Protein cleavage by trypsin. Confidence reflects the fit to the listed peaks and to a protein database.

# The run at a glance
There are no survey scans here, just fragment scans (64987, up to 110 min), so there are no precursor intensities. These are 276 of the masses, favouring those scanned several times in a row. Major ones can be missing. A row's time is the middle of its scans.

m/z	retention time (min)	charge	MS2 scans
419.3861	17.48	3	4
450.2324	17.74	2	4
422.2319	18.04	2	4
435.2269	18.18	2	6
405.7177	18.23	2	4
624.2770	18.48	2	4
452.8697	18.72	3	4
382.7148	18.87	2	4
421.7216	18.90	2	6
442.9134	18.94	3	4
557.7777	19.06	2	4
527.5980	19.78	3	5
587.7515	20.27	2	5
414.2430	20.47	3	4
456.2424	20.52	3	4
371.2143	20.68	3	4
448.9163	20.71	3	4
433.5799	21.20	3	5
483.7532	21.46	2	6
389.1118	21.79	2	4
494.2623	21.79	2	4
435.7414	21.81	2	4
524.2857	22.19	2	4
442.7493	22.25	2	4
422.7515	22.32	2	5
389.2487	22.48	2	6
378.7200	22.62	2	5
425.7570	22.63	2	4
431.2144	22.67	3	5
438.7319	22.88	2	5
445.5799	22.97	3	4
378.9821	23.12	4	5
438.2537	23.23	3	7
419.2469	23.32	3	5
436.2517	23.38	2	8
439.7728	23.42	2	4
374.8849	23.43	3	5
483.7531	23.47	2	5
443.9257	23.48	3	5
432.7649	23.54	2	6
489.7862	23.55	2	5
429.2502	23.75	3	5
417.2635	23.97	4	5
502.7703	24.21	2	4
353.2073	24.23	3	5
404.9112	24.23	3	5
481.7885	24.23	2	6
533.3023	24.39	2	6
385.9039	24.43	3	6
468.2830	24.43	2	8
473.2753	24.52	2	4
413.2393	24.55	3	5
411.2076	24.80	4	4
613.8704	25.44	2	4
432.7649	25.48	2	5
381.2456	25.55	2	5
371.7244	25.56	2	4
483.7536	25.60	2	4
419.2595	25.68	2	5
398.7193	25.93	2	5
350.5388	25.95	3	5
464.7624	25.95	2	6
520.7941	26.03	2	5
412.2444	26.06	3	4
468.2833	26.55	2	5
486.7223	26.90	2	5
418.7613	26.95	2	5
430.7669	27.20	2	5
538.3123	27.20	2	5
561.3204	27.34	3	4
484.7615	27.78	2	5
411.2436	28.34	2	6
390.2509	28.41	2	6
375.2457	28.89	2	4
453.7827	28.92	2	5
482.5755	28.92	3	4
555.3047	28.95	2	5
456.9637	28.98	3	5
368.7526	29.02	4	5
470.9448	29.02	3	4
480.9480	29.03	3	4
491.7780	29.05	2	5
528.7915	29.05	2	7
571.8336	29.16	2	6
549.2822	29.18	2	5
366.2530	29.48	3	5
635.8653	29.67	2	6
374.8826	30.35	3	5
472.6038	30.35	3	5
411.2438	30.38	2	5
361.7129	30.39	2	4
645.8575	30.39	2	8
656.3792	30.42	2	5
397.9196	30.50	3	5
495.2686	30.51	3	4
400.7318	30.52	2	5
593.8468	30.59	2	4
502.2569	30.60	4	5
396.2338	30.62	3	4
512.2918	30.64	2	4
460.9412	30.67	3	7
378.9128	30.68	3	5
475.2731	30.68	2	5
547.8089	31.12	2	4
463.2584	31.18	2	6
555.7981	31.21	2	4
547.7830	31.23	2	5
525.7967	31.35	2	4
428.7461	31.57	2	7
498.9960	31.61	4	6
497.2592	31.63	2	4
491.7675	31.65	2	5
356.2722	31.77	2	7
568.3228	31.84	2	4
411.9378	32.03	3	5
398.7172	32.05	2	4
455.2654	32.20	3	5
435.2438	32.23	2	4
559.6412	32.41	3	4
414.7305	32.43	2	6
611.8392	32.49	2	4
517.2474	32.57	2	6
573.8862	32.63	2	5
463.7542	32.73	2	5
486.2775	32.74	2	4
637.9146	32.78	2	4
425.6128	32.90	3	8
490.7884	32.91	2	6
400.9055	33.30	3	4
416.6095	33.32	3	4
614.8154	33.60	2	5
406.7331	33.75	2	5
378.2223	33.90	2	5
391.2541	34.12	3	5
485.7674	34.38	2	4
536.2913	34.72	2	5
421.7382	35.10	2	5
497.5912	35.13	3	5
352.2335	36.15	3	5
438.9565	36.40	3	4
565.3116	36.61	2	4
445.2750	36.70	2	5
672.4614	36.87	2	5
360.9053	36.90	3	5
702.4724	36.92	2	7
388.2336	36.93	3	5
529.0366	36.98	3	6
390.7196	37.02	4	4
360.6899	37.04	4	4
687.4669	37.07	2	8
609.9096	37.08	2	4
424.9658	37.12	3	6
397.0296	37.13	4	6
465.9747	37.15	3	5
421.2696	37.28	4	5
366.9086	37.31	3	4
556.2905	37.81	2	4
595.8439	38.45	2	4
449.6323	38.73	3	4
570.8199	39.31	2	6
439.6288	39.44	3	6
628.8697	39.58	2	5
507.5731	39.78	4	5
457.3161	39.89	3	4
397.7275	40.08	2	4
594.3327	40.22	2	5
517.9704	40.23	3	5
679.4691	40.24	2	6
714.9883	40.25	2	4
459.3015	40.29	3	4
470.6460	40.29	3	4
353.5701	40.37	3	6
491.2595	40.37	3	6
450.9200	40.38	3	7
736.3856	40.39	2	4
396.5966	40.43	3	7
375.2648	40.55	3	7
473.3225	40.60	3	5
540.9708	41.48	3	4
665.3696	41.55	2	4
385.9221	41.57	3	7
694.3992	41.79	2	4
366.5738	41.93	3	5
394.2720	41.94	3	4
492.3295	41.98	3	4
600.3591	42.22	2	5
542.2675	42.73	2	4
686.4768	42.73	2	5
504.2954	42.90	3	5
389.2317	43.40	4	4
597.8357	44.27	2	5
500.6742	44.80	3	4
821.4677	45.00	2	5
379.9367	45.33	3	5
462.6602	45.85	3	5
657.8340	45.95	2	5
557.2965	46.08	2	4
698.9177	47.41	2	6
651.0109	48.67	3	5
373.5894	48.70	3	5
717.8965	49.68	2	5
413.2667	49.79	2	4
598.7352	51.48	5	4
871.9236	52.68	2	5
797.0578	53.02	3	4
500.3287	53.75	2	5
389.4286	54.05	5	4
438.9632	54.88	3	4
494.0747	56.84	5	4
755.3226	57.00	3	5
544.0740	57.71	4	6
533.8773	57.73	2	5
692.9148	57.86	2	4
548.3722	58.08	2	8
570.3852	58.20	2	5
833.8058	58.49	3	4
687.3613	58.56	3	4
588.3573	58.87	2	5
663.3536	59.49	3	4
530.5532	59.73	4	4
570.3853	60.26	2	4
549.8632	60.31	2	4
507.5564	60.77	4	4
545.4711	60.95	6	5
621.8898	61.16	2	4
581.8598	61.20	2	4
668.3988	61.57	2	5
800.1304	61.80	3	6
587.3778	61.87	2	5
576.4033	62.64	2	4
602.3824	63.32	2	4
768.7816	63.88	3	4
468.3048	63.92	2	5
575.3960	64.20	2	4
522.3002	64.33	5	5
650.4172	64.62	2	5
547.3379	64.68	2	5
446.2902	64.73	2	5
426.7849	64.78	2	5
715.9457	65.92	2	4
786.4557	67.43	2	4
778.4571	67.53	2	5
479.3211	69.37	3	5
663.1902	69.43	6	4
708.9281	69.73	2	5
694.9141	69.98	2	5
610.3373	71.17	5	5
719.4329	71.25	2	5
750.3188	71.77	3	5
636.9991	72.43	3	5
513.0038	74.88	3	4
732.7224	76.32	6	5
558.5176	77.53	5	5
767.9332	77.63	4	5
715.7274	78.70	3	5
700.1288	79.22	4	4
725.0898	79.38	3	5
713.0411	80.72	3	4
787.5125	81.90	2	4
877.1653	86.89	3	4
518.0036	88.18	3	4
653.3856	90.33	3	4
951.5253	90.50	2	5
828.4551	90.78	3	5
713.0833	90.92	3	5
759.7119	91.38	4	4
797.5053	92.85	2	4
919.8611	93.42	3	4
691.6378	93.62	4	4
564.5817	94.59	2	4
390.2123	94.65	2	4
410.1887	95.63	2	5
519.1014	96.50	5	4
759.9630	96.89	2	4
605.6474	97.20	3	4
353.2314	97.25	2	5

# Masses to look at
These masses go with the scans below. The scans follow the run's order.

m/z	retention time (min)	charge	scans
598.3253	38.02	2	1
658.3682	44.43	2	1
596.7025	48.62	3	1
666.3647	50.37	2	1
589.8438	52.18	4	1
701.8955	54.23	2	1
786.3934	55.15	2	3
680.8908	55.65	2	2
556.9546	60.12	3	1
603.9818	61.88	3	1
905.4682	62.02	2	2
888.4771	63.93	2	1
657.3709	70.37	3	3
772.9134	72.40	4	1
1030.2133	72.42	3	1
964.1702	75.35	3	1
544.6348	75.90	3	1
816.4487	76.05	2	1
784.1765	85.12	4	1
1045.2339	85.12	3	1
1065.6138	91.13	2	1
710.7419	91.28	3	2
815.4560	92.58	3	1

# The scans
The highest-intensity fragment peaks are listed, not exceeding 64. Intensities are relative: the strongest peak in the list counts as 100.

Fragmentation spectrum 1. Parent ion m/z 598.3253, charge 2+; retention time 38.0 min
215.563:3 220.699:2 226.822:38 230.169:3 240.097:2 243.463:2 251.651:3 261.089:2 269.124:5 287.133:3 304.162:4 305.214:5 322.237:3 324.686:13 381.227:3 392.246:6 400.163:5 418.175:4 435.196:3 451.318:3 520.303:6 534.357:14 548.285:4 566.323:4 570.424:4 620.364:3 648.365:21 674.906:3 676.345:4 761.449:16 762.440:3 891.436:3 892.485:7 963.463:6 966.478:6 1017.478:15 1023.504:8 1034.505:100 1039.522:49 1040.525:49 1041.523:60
Peptide matches:
  (tmtpro)-SQQLMER, confident
Fragment annotation:
  648.365 b3
  761.449 b4
  892.485 b5
  392.246 b1
  520.303 b2
  305.214 cleaved tag
  304.162 y2
  548.285 y4
  418.175 y3-NH3
  676.345 y5
  287.133 y2-NH3
  620.364 a3
  435.196 y3

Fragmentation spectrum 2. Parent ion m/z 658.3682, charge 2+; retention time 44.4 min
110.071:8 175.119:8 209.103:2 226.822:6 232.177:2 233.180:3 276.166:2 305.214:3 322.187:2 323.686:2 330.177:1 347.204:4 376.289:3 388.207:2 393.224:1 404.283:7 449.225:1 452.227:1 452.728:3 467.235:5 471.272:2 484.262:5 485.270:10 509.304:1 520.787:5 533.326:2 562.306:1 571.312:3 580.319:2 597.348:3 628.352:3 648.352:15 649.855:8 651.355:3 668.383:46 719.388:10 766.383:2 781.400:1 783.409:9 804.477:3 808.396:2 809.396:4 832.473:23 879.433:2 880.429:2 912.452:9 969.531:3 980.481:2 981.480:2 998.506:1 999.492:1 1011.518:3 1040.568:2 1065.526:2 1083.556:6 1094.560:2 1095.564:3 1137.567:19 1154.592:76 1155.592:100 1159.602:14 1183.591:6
Peptide matches:
  (tmtpro)-VEDALHATR, confident
Fragment annotation:
  668.383 y6
  832.473 b5
  648.352 b3
  719.388 b4
  485.270 b6++
  912.452 y8
  783.409 y7
  110.071 imm H
  649.855 parent-NH3++
  175.119 y1
  404.283 b1
  484.262 y4
  467.235 y4-NH3
  520.787 b7++
  347.204 y3
  969.531 b6
  305.214 cleaved tag
  571.312 b8++
  597.348 y5
  651.355 y6-NH3
  376.289 a1
  804.477 a5
  766.383 y7-NH3
  209.103 int HA
  533.326 b2
  276.166 y2
  322.187 int ALH
  1040.568 b7
  580.319 y5-NH3
  562.306 b8-H2O++
  393.224 int ALHA
  330.177 y3-NH3

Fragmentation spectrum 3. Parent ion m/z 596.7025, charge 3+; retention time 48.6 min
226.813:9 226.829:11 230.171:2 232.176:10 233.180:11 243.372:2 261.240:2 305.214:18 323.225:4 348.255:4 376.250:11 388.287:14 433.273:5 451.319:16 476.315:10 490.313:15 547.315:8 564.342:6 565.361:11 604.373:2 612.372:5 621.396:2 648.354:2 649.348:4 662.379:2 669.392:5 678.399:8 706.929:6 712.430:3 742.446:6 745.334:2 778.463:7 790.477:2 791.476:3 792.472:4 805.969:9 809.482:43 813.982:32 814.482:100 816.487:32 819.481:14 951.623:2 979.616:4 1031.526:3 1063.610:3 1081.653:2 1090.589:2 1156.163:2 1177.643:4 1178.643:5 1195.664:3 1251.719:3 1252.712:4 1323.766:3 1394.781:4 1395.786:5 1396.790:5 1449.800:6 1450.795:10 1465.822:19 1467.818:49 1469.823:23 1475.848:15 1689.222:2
Peptide matches:
  (tmtpro)-AGNK(tmtpro)PFNK(tmtpro), confident
Fragment annotation:
  809.482 y4
  305.214 cleaved tag
  451.319 y1
  490.313 b4++
  376.250 b1
  565.361 y2
  547.315 b3
  706.929 y7++
  612.372 b6++
  433.273 b2
  669.392 b7++
  348.255 a1
  979.616 b4
  712.430 y3
  791.476 y4-H2O
  604.373 int GNK(tmtpro)
  621.396 y5++
  951.623 a4

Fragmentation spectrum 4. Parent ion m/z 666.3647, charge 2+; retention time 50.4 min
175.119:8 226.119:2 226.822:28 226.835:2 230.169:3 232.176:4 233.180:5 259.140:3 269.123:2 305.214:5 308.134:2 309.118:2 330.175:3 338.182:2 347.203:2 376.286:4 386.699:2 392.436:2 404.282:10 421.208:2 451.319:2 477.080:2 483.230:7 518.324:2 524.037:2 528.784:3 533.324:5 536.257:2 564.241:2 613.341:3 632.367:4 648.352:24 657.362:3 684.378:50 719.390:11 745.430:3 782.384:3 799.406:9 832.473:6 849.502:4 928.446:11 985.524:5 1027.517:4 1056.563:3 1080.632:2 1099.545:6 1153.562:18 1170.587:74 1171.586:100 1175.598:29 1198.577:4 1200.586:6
Relative to scan 2, the neutral mass is about 15.99 Da heavier. The peaks in common include scan 2's b1, b2, b3, b4, b5, y1 and y3. Shifted by that mass, divided by the ion's charge: that scan's b6 to 985.524, b7 to 1056.563, b7++ to 528.784, y5 to 613.341, y6 to 684.378.
Peptide matches:
  (tmtpro)-VEDALH(ox)ATR, fairly confident
Fragment annotation:
  684.378 y6
  648.352 b3
  719.390 b4
  928.446 y8
  404.282 b1
  799.406 y7
  175.119 y1
  483.230 y4-NH3
  832.473 b5
  305.214 cleaved tag
  985.524 b6
  533.324 b2
  376.286 a1
  657.362 parent-H2O++
  782.384 y7-NH3
  259.140 y2-NH3
  330.175 y3-NH3
  613.341 y5
  528.784 b7++
  1056.563 b7
  338.182 int ALH(ox)
  347.203 y3

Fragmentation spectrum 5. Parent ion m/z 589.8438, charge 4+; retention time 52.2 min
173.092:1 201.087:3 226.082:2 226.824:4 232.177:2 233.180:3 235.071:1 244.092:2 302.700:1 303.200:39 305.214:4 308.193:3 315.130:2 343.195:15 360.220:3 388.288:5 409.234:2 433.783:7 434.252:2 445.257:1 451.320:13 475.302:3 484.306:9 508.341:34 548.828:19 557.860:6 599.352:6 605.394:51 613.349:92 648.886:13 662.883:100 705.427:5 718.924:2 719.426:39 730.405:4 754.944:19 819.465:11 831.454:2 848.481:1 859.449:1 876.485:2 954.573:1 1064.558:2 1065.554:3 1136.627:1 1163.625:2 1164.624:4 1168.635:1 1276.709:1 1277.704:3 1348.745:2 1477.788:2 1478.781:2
Peptide matches:
  (tmtpro)-EK(tmtpro)TEEVIAENPGK(tmtpro), confident
Fragment annotation:
  662.883 b6++
  613.349 b5++
  605.394 y3
  303.200 y3++
  508.341 y2
  548.828 b4++
  754.944 b8++
  451.320 y1
  819.465 b9++
  484.306 b3++
  433.783 b2++
  305.214 cleaved tag
  201.087 int AE
  360.220 y4++
  475.302 b3-H2O++
  876.485 b10++
  226.082 int EN-H2O
  831.454 y5-NH3
  434.252 b1
  315.130 int AEN
  244.092 int EN
  173.092 int AE-CO
  848.481 y5

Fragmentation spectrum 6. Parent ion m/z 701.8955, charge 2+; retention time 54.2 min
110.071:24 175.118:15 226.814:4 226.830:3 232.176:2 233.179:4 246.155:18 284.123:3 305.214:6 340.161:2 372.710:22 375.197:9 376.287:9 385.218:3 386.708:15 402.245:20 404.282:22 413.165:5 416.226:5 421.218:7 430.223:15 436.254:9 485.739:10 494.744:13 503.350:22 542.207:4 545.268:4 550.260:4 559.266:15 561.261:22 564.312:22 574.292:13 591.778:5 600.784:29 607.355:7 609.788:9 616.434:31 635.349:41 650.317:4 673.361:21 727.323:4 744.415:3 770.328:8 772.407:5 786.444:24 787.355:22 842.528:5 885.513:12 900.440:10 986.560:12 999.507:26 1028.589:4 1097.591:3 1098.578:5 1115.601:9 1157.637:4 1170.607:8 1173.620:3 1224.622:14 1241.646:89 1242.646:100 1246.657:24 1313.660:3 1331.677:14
Peptide matches:
  (tmtpro)-VVLPEGEEAR, confident
Fragment annotation:
  616.434 b3
  999.507 y9
  787.355 y7
  561.261 y5
  404.282 b1
  503.350 b2
  246.155 y2
  175.118 y1
  900.440 y8
  376.287 a1
  375.197 y3
  770.328 y7-NH3
  305.214 cleaved tag
  413.165 int PEGE
  842.528 b5
  1157.637 b8
  542.207 int PEGEE
  1028.589 b7
  284.123 int PEG
Apparently also in the isolation window: (tmtpro)-MQAHSEETVIVGDNLR (3+, m/z 701.70): y3 402.245, b2 564.312, y5 574.292, b3 635.349, y6 673.361, b4 772.407, y7 786.444, y8 885.513, y9 986.560, y10 1115.601, y12 1331.677

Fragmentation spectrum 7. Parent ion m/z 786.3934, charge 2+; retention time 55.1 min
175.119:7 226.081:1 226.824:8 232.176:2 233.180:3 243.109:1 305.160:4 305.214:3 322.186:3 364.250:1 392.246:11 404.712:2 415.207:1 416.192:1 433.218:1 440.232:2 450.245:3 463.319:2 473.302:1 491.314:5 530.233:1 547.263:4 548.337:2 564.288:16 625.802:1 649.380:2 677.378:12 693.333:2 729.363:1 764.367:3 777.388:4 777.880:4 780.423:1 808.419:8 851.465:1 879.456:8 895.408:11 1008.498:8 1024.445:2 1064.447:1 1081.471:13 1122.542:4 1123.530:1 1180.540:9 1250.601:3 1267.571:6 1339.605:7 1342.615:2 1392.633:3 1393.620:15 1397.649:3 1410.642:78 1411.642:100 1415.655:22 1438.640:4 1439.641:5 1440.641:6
Peptide matches:
  (tmtpro)-SVGEMAENQFR, confident
Fragment annotation:
  564.288 y4
  1081.471 y9
  677.378 b4
  392.246 b1
  895.408 y7
  1180.540 y10
  808.419 b5
  879.456 b6
  1008.498 b7
  175.119 y1
  491.314 b2
  547.263 y4-NH3
  1122.542 b8
  777.880 parent-NH3++
  777.388 parent-H2O++
  305.160 y2-NH3
  764.367 y6
  322.186 y2
  1250.601 b9
  305.214 cleaved tag
  450.245 y3
  463.319 a2
  1024.445 y8
  548.337 b3
  649.380 a4
  693.333 y5
  1064.447 y9-NH3
  364.250 a1
  433.218 y3-NH3
  780.423 a5
  473.302 b2-H2O
  851.465 a6

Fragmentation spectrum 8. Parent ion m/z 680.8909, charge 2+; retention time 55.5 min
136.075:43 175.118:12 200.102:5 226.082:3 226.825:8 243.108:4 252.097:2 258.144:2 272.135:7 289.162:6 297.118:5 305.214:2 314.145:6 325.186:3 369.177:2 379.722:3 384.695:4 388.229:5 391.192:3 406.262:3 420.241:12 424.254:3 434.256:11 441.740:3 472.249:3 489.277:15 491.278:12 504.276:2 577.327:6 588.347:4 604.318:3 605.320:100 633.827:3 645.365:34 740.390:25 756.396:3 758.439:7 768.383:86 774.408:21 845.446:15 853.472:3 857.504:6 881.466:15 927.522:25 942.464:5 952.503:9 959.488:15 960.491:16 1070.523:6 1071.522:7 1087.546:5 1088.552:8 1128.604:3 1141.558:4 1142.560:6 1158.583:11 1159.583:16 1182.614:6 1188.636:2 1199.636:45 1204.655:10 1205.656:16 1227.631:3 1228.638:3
Peptide matches:
  (tmtpro)-EPNLVISER, fairly confident
Fragment annotation:
  927.522 y8
  175.118 y1
  434.256 b1
  758.439 b4
  857.504 b5
  406.262 a1
  391.192 y3
  305.214 cleaved tag
  504.276 y4
Apparently also in the isolation window: (tmtpro)-DANYIAQNAEGVTVNR (3+, m/z 680.35): y2 289.162, y3 388.229, y4 489.277, b2 491.278, y5 588.347, b3 605.320, y6 645.365, b4 768.383, y7 774.408, y8 845.446, b5 881.466, b6 952.503, y9 959.488, y10 1087.546, y11 1158.583

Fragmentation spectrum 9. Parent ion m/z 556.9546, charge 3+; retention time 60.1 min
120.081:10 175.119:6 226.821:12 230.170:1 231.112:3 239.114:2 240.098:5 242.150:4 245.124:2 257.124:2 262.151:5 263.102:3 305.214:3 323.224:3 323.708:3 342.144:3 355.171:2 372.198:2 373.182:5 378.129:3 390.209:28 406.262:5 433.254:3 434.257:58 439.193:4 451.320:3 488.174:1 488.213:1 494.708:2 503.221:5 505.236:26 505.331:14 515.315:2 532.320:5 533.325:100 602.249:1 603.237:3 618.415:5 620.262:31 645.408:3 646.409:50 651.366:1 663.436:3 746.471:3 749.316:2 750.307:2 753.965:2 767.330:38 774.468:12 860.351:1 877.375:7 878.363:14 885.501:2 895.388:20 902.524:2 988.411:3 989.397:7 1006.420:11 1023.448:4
Peptide matches:
  (tmtpro)-EVLQQFDDQSR, confident
Fragment annotation:
  533.325 b2
  434.257 b1
  646.409 b3
  767.330 y6
  620.262 y5
  390.209 y3
  505.236 y4
  895.388 y7
  878.363 y7-NH3
  505.331 a2
  774.468 b4
  1006.420 y8-NH3
  120.081 imm F
  877.375 y7-H2O
  175.119 y1
  618.415 a3
  503.221 y8-H2O++
  262.151 y2
  373.182 y3-NH3
  406.262 a1
  1023.448 y8
  439.193 y7-H2O++
  242.150 int LQ
  746.471 a4
  305.214 cleaved tag
  378.129 int FDD
  263.102 int FD
  603.237 y5-NH3
  902.524 b5
  257.124 int QQ
  515.315 b2-H2O
  245.124 y2-NH3
  885.501 b5-NH3
  372.198 y3-H2O
  750.307 y6-NH3
  749.316 y6-H2O
  488.213 y4-NH3
  602.249 y5-H2O

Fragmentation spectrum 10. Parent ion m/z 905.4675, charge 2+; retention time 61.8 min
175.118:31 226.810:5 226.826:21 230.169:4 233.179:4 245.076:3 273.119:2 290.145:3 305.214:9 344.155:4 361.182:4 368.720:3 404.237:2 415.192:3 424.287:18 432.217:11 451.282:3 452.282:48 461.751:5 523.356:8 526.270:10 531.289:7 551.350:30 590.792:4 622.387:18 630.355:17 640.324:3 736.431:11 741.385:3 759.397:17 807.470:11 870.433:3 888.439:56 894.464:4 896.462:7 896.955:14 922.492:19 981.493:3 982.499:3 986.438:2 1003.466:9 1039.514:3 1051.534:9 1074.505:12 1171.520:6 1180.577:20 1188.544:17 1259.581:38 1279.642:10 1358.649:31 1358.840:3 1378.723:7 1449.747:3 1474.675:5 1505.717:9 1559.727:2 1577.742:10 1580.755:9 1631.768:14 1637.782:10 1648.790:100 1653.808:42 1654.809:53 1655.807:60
Peptide matches:
  (tmtpro)-FVANADEEVVAADR, confident
Fragment annotation:
  888.439 y8
  452.282 b1
  1259.581 y12
  175.118 y1
  1358.649 y13
  551.350 b2
  1180.577 b8
  922.492 b6
  424.287 a1
  622.387 b3
  1188.544 y11
  759.397 y7
  630.355 y6
  896.955 parent-NH3++
  1074.505 y10
  736.431 b4
  807.470 b5
  432.217 y4
  1279.642 b9
  1003.466 y9
  1051.534 b7
  305.214 cleaved tag
  523.356 a2
  531.289 y5
  1378.723 b10
  896.462 parent-H2O++
  1171.520 y11-NH3
  344.155 y3-NH3
  361.182 y3
  870.433 y8-H2O
  1449.747 b11
  290.145 y2
  245.076 int DE
  415.192 y4-NH3
  741.385 y7-H2O
  273.119 y2-NH3
  986.438 y9-NH3

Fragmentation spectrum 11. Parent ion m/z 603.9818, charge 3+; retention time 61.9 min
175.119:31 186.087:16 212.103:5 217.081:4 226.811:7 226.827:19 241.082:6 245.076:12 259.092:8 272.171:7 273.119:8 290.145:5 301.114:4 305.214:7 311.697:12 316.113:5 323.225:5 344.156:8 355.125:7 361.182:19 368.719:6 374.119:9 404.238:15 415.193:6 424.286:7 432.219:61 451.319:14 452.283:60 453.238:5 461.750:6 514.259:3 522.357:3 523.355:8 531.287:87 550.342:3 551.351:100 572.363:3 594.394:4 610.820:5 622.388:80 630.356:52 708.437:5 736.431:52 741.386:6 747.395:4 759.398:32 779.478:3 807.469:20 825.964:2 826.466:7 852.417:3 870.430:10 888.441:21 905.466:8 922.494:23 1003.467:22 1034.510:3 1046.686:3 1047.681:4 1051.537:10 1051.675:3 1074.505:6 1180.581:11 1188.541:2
The same neutral mass as scan 10, in a different charge state and at about the same time. Recurring here: that scan's y4, y5, y6, y7, y8, y9, y10 and y11.
Peptide matches:
  (tmtpro)-FVANADEEVVAADR, confident
Fragment annotation:
  551.351 b2
  531.287 y5
  622.388 b3
  432.219 y4
  452.283 b1
  736.431 b4
  630.356 y6
  759.398 y7
  175.119 y1
  922.494 b6
  1003.467 y9
  888.441 y8
  807.469 b5
  361.182 y3
  186.087 int AN
  245.076 int DE
  1180.581 b8
  870.430 y8-H2O
  1051.537 b7
  374.119 int DEE
  905.466 b6-NH3
  273.119 y2-NH3
  259.092 int EE
  344.156 y3-NH3
  523.355 a2
  305.214 cleaved tag
  424.286 a1
  415.193 y4-NH3
  741.386 y7-H2O
  1074.505 y10
  241.082 int EE-H2O
  316.113 int ADE
  290.145 y2
  708.437 a4
  217.081 int DE-CO
  301.114 int NAD
  594.394 a3
  1034.510 b7-NH3
  514.259 y5-NH3
  1188.541 y11

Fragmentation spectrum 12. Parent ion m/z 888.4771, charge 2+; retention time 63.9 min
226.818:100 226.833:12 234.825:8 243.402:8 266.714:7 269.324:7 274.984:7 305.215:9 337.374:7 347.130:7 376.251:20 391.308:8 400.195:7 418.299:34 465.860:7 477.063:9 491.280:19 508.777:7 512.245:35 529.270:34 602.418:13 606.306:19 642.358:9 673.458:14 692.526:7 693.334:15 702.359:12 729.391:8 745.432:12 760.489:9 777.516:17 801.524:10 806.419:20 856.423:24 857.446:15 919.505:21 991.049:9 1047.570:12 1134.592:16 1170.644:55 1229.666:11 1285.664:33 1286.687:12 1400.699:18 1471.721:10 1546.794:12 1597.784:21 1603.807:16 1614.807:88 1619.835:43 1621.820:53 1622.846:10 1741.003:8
Peptide matches:
  (tmtpro)-ADDSLIQSLPQER, confident
Fragment annotation:
  1170.644 y10
  512.245 y4-NH3
  529.270 y4
  1285.664 y11
  919.505 b6
  376.251 b1
  806.419 b5
  491.280 b2
  606.306 b3
  1400.699 y12
  1134.592 b8
  693.334 b4
  857.446 y7
  1047.570 b7
  1229.666 b9-H2O
  305.215 cleaved tag
  642.358 y5
  729.391 y6

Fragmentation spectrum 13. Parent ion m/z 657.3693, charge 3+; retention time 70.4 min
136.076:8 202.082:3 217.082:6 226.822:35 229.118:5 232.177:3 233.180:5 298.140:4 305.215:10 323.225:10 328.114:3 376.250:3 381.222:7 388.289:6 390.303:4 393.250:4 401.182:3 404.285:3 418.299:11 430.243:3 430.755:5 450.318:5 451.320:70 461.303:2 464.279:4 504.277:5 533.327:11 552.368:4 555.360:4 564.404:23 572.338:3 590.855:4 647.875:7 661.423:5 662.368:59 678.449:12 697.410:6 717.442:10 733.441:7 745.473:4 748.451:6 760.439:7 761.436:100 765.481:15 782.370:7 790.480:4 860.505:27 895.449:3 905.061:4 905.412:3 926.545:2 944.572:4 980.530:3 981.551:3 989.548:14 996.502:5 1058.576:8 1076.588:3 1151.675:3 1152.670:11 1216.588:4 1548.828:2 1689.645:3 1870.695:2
Peptide matches:
  (tmtpro)-IDQ(deam)VVESESNLK(tmtpro), confident
Fragment annotation:
  761.436 b4
  451.320 y1
  662.368 b3
  860.505 b5
  564.404 y2
  765.481 y4
  989.548 b6
  678.449 y3
  533.327 b2
  418.299 b1
  305.215 cleaved tag
  1058.576 b7-H2O
  733.441 a4
  748.451 y4-NH3
  217.082 int ES
  661.423 y3-NH3
  229.118 int Q(deam)V
  390.303 a1
  981.551 y6
  1076.588 b7
  202.082 int SN

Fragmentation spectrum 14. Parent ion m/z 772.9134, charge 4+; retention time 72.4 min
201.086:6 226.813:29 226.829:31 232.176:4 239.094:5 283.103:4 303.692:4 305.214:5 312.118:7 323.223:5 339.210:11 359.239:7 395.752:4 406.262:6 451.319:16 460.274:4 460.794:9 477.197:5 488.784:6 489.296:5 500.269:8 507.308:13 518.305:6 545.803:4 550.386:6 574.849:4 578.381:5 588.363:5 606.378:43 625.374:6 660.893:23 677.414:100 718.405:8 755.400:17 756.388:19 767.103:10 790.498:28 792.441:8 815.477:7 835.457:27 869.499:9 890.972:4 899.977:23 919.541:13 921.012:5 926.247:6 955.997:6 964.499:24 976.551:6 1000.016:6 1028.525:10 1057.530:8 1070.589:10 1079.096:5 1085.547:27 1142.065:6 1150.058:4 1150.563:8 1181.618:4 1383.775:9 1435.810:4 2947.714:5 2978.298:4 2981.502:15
Peptide matches:
  (tmtpro)-TTVAIEGGGAEESFDATIDK(tmtpro)EAIR, confident
Fragment annotation:
  677.414 b4
  606.378 b3
  790.498 b5
  1085.547 y18++
  835.457 y12++
  964.499 y14++
  899.977 y13++
  660.893 y9++
  919.541 b6
  507.308 b2
  1028.525 y16++
  460.794 y5++
  1150.563 y19++ M+1
  718.405 y10++
  359.239 y3
  976.551 b7
  406.262 b1
  625.374 y8++
  1000.016 y15++
  201.086 int AE
  518.305 y6++
  305.214 cleaved tag
  578.381 a3
  489.296 b2-H2O
  588.363 b3-H2O
  890.972 y13-H2O++
  1150.058 y19++
  1435.810 y10
  574.849 y7++

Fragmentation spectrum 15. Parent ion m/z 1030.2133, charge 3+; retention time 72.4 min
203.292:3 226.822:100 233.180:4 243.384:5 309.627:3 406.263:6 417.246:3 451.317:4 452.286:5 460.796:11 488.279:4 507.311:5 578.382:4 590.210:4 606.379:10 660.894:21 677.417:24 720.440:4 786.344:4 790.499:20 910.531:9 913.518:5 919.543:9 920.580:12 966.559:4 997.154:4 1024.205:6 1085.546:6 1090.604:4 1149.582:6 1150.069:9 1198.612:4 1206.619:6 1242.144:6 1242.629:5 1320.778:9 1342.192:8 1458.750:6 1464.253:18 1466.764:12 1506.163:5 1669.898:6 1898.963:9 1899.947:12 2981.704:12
The same neutral mass as scan 14, in a different charge state and at about the same time. Recurring here: scan 14's b3, b4, b5, b6, y5++, y9++, y18++ and y19++.
Peptide matches:
  (tmtpro)-TTVAIEGGGAEESFDATIDK(tmtpro)EAIR, fairly confident
Fragment annotation:
  677.417 b4
  660.894 y9++
  790.499 b5
  920.580 y5
  460.796 y5++
  606.379 b3
  919.543 b6
  1150.069 y19++
  1320.778 y9
  1342.192 y23++
  1085.546 y18++
  1206.619 y20++
  406.263 b1
  1242.144 y21++
  1669.898 y12
  1024.205 parent-H2O+++
  452.286 y5-NH3++
  507.311 b2
  1090.604 b9
  488.279 y4
  578.382 a3

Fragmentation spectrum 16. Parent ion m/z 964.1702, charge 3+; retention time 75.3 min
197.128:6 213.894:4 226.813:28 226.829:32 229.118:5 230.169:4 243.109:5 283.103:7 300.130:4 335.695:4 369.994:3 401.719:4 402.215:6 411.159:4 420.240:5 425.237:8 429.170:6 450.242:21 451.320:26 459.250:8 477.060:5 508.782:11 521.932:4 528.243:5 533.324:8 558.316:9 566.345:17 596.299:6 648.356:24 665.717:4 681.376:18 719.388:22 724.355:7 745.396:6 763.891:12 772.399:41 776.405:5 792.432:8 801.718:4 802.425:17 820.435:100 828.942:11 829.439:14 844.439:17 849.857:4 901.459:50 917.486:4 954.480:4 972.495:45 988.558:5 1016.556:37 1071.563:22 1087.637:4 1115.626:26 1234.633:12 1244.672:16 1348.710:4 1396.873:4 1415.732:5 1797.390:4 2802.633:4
Peptide matches:
  (tmtpro)-DIDATPVVEGNQLYVAGYDDK(tmtpro), confident
Fragment annotation:
  820.435 b5
  901.459 y5
  972.495 y6
  1016.556 b7
  451.320 y1
  1115.626 b8
  648.356 b3
  719.388 b4
  1071.563 y7
  681.376 y3
  566.345 y2
  844.439 y4
  802.425 b5-H2O
  1244.672 b9
  1234.633 y8
  533.324 b2
  425.237 int PVVE
  429.170 int EGNQ
  596.299 int PVVEGN
  197.128 int PV
  988.558 a7
  229.118 int ID
  243.109 int NQ
  420.240 b1
  1415.732 b11
  300.130 int GNQ
  1087.637 a8
  917.486 b6
  954.480 y6-H2O

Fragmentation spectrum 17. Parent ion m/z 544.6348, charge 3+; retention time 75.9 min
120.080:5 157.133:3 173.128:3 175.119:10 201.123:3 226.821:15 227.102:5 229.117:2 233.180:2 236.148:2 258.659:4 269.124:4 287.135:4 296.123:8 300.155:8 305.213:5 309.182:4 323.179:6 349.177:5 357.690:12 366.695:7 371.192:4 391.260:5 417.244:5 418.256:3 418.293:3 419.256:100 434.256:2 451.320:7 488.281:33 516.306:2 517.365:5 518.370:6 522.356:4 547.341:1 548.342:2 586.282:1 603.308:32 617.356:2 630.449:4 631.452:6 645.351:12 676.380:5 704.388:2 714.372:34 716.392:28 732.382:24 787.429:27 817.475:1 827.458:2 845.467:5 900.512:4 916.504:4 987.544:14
Peptide matches:
  (tmtpro)-NPESLALDAIER, confident
Fragment annotation:
  419.256 b1
  714.372 b4-H2O
  488.281 y4
  603.308 y5
  716.392 y6
  787.429 y7
  732.382 b4
  987.544 y9
  645.351 b3
  175.119 y1
  300.155 int ALD
  391.260 a1
  417.244 y3
  305.213 cleaved tag
  227.102 int PE
  845.467 b5
  371.192 int ALDA
  900.512 y8
  287.135 y2-NH3
  916.504 b6
  173.128 int SL-CO
  201.123 int SL
  704.388 a4
  617.356 a3
  827.458 b5-H2O
  229.117 int LD
  516.306 b2
  586.282 y5-NH3
  817.475 a5

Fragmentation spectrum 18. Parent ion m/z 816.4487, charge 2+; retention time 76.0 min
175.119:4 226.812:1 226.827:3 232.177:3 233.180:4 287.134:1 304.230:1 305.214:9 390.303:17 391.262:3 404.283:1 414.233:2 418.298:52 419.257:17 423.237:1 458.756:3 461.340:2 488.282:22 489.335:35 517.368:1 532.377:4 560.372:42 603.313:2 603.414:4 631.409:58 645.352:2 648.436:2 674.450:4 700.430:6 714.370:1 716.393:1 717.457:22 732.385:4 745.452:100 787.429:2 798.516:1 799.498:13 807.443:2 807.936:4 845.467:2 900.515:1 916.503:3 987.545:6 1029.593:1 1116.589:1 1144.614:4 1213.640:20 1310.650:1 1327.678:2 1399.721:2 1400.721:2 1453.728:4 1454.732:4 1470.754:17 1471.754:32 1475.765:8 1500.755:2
The same neutral mass as scan 17, at another charge and at about the same time. Recurring here: scan 17's b6, y1, y4, y5, y6, y7, y8 and y9.
Peptide matches:
  (tmtpro)-NPESLALDAIER, confident
Fragment annotation:
  488.282 y4
  1213.640 y11
  419.257 b1
  305.214 cleaved tag
  987.545 y9
  175.119 y1
  1144.614 b8
  807.936 parent-NH3++
  732.385 b4
  391.262 a1
  916.503 b6
  807.443 parent-H2O++
  787.429 y7
  845.467 b5
  645.352 b3
  603.313 y5
  714.370 b4-H2O
  287.134 y2-NH3
  900.515 y8
  716.393 y6
  1116.589 y10
  1029.593 b7

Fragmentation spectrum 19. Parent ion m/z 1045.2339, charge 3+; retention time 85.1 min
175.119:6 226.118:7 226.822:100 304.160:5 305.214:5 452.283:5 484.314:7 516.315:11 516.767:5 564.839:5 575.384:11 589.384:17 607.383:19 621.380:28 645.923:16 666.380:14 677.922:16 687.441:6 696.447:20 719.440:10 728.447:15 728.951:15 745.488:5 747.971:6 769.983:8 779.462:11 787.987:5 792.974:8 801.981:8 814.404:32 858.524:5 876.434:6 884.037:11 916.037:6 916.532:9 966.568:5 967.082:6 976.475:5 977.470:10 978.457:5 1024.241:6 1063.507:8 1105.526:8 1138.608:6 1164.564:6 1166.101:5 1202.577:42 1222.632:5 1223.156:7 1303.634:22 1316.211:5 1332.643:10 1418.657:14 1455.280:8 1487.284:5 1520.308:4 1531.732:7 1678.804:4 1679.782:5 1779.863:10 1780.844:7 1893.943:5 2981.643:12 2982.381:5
Peptide matches:
  (tmtpro)-FK(tmtpro)M(ox)PIITFIDTPGAYPGVGAEER, confident
Fragment annotation:
  1202.577 y12
  814.404 y8
  621.380 b5++
  1303.634 y13
  677.922 b6++
  728.951 b7++ M+1
  728.447 b7++
  1418.657 y14
  516.315 b3++
  719.440 b7-H2O++
  1779.863 y17
  977.470 y9
  916.532 b10++ M+1
  792.974 b8-H2O++
  1105.526 y11
  801.981 b8++
  1531.732 y15
  226.118 int PGA
  916.037 b10++
  175.119 y1
  858.524 b9++
  304.160 y2
  305.214 cleaved tag
  452.283 b1
  564.839 b4++
  966.568 b11++
  1678.804 y16

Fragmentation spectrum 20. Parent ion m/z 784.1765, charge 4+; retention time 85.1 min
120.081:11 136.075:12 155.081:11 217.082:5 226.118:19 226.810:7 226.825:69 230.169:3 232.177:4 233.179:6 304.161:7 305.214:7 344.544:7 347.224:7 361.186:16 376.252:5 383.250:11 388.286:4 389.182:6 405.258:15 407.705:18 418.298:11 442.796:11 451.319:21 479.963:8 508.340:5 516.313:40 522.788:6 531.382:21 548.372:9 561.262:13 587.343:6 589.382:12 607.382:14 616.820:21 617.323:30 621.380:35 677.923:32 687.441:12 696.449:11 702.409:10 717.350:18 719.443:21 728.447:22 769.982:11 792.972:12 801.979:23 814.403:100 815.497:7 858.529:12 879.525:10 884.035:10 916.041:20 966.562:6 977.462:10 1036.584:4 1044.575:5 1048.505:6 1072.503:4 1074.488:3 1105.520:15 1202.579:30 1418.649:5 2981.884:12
The same neutral mass as scan 19, at another charge and at about the same time. Recurring here: that scan's b10++, b11++, y2, y8, y9, y11, y12 and y14.
Peptide matches:
  (tmtpro)-FK(tmtpro)M(ox)PIITFIDTPGAYPGVGAEER, confident
Fragment annotation:
  814.403 y8
  516.313 b3++
  621.380 b5++
  677.923 b6++
  1202.579 y12
  801.979 b8++
  728.447 b7++
  719.443 b7-H2O++
  916.041 b10++
  226.118 int PGA
  407.705 y8++
  717.350 y7
  1105.520 y11
  561.262 y5
  858.529 b9++
  136.075 imm Y
  792.972 b8-H2O++
  155.081 int PG
  120.081 imm F
  442.796 b2++
  977.462 y9
  304.161 y2
  305.214 cleaved tag
  389.182 int PGAY
  966.562 b11++
  1048.505 y10
  1418.649 y14
  217.082 int DT

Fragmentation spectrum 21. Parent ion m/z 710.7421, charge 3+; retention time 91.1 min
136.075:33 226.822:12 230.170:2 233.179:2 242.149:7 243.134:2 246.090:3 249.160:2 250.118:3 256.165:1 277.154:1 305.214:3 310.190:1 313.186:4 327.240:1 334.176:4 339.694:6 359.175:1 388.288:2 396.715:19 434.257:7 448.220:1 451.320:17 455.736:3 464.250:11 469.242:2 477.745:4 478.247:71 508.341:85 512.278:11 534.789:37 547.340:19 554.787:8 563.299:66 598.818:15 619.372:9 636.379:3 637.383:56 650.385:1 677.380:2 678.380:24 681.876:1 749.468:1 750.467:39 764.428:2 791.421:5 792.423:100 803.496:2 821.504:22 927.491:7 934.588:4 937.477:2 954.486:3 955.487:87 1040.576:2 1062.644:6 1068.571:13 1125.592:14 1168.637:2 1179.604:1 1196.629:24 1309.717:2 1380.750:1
Peptide matches:
  (tmtpro)-EIMNYIGALALEGK(tmtpro), confident
Fragment annotation:
  792.423 b4
  955.487 b5
  508.341 y2
  637.383 y3
  750.467 y4
  136.075 imm Y
  678.380 b3
  1196.629 b8
  821.504 y5
  547.340 b2
  451.320 y1
  1125.592 b7
  1068.571 b6
  619.372 y3-H2O
  242.149 int IGA
  927.491 a5
  434.257 b1
  1062.644 y8
  334.176 int YIG
  313.186 int GALA
  934.588 y6
  246.090 int MN
  305.214 cleaved tag
  243.134 int LE
  1040.576 a6
  764.428 a4
  1309.717 b9
  937.477 b5-H2O
  803.496 y5-H2O
  249.160 int YI-CO
  1168.637 a8
  1179.604 b8-NH3
  277.154 int YI
  448.220 int NYIG
  256.165 int ALA
  1380.750 b10
  359.175 int IMN
  650.385 a3
  310.190 y3-H2O++

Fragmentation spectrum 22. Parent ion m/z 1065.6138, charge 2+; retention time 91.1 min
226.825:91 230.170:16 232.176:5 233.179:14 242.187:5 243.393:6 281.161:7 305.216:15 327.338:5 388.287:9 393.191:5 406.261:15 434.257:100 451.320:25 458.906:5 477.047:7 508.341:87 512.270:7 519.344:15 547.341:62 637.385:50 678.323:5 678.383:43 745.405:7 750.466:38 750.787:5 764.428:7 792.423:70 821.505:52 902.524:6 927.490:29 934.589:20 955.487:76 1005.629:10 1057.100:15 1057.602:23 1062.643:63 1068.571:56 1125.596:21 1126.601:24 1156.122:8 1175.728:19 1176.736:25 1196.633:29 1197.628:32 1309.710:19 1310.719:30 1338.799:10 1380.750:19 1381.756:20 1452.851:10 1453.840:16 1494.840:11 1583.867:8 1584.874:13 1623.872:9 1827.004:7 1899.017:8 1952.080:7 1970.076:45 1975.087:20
Same neutral mass as scan 21, in a different charge state and at about the same time. Recurring here: scan 21's b10, y1, y2, y3, y4, y5, y6 and y8.
Peptide matches:
  (tmtpro)-EIMNYIGALALEGK(tmtpro), confident
Fragment annotation:
  434.257 b1
  508.341 y2
  955.487 b5
  792.423 b4
  1062.643 y8
  547.341 b2
  1068.571 b6
  821.505 y5
  637.385 y3
  678.383 b3
  750.466 y4
  1197.628 b8 M+1
  1310.719 b9 M+1
  1196.633 b8
  927.490 a5
  451.320 y1
  1176.736 y9 M+1
  1126.601 b7 M+1
  1057.602 parent-NH3++ M+1
  1125.596 b7
  934.589 y6
  1381.756 b10 M+1
  1380.750 b10
  1309.710 b9
  1175.728 y9
  1057.100 parent-NH3++
  305.216 cleaved tag
  519.344 a2
  406.261 a1
  1584.874 y12 M+1
  1338.799 y10
  1452.851 y11
  1005.629 y7
  1583.867 y12
  764.428 a4

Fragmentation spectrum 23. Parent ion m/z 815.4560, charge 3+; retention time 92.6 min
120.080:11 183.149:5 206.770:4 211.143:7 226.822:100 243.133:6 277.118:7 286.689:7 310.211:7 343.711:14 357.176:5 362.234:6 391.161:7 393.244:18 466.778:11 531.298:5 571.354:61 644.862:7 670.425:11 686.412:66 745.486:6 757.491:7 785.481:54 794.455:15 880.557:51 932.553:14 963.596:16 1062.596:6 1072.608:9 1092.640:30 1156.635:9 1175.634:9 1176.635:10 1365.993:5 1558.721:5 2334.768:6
Peptide matches:
  (tmtpro)-GPLNVFENIEM(ox)PLVPVLSR, confident
Fragment annotation:
  686.412 b4
  571.354 y5
  785.481 b5
  880.557 y8
  1092.640 y10-CH4SO
  963.596 y9-CH4SO
  932.553 b6
  120.080 imm F
  670.425 y6
  1176.635 b8 M+1
  1156.635 y10
  1175.634 b8
  277.118 int FE
  391.161 int FEN
  211.143 int PL
  310.211 int PLV
  757.491 a5
  362.234 b1
  243.133 int IE
  357.176 int ENI
  183.149 int PL-CO

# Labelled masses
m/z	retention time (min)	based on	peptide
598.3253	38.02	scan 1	(tmtpro)-SQQLMER
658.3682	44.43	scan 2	(tmtpro)-VEDALHATR
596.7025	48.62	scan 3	(tmtpro)-AGNK(tmtpro)PFNK(tmtpro)
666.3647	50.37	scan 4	(tmtpro)-VEDALH(ox)ATR
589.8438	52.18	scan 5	(tmtpro)-EK(tmtpro)TEEVIAENPGK(tmtpro)
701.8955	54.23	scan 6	(tmtpro)-VVLPEGEEAR
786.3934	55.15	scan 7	(tmtpro)-SVGEMAENQFR
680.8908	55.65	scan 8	(tmtpro)-EPNLVISER
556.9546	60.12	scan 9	(tmtpro)-EVLQQFDDQSR
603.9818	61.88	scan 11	(tmtpro)-FVANADEEVVAADR
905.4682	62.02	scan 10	(tmtpro)-FVANADEEVVAADR
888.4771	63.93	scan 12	(tmtpro)-ADDSLIQSLPQER
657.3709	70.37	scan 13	(tmtpro)-IDQ(deam)VVESESNLK(tmtpro)
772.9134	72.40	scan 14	(tmtpro)-TTVAIEGGGAEESFDATIDK(tmtpro)EAIR
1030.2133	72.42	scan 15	(tmtpro)-TTVAIEGGGAEESFDATIDK(tmtpro)EAIR
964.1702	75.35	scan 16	(tmtpro)-DIDATPVVEGNQLYVAGYDDK(tmtpro)
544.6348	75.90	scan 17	(tmtpro)-NPESLALDAIER
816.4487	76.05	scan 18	(tmtpro)-NPESLALDAIER
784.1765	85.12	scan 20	(tmtpro)-FK(tmtpro)M(ox)PIITFIDTPGAYPGVGAEER
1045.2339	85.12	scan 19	(tmtpro)-FK(tmtpro)M(ox)PIITFIDTPGAYPGVGAEER
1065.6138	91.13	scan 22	(tmtpro)-EIMNYIGALALEGK(tmtpro)
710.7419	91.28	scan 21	(tmtpro)-EIMNYIGALALEGK(tmtpro)
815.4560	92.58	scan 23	(tmtpro)-GPLNVFENIEM(ox)PLVPVLSR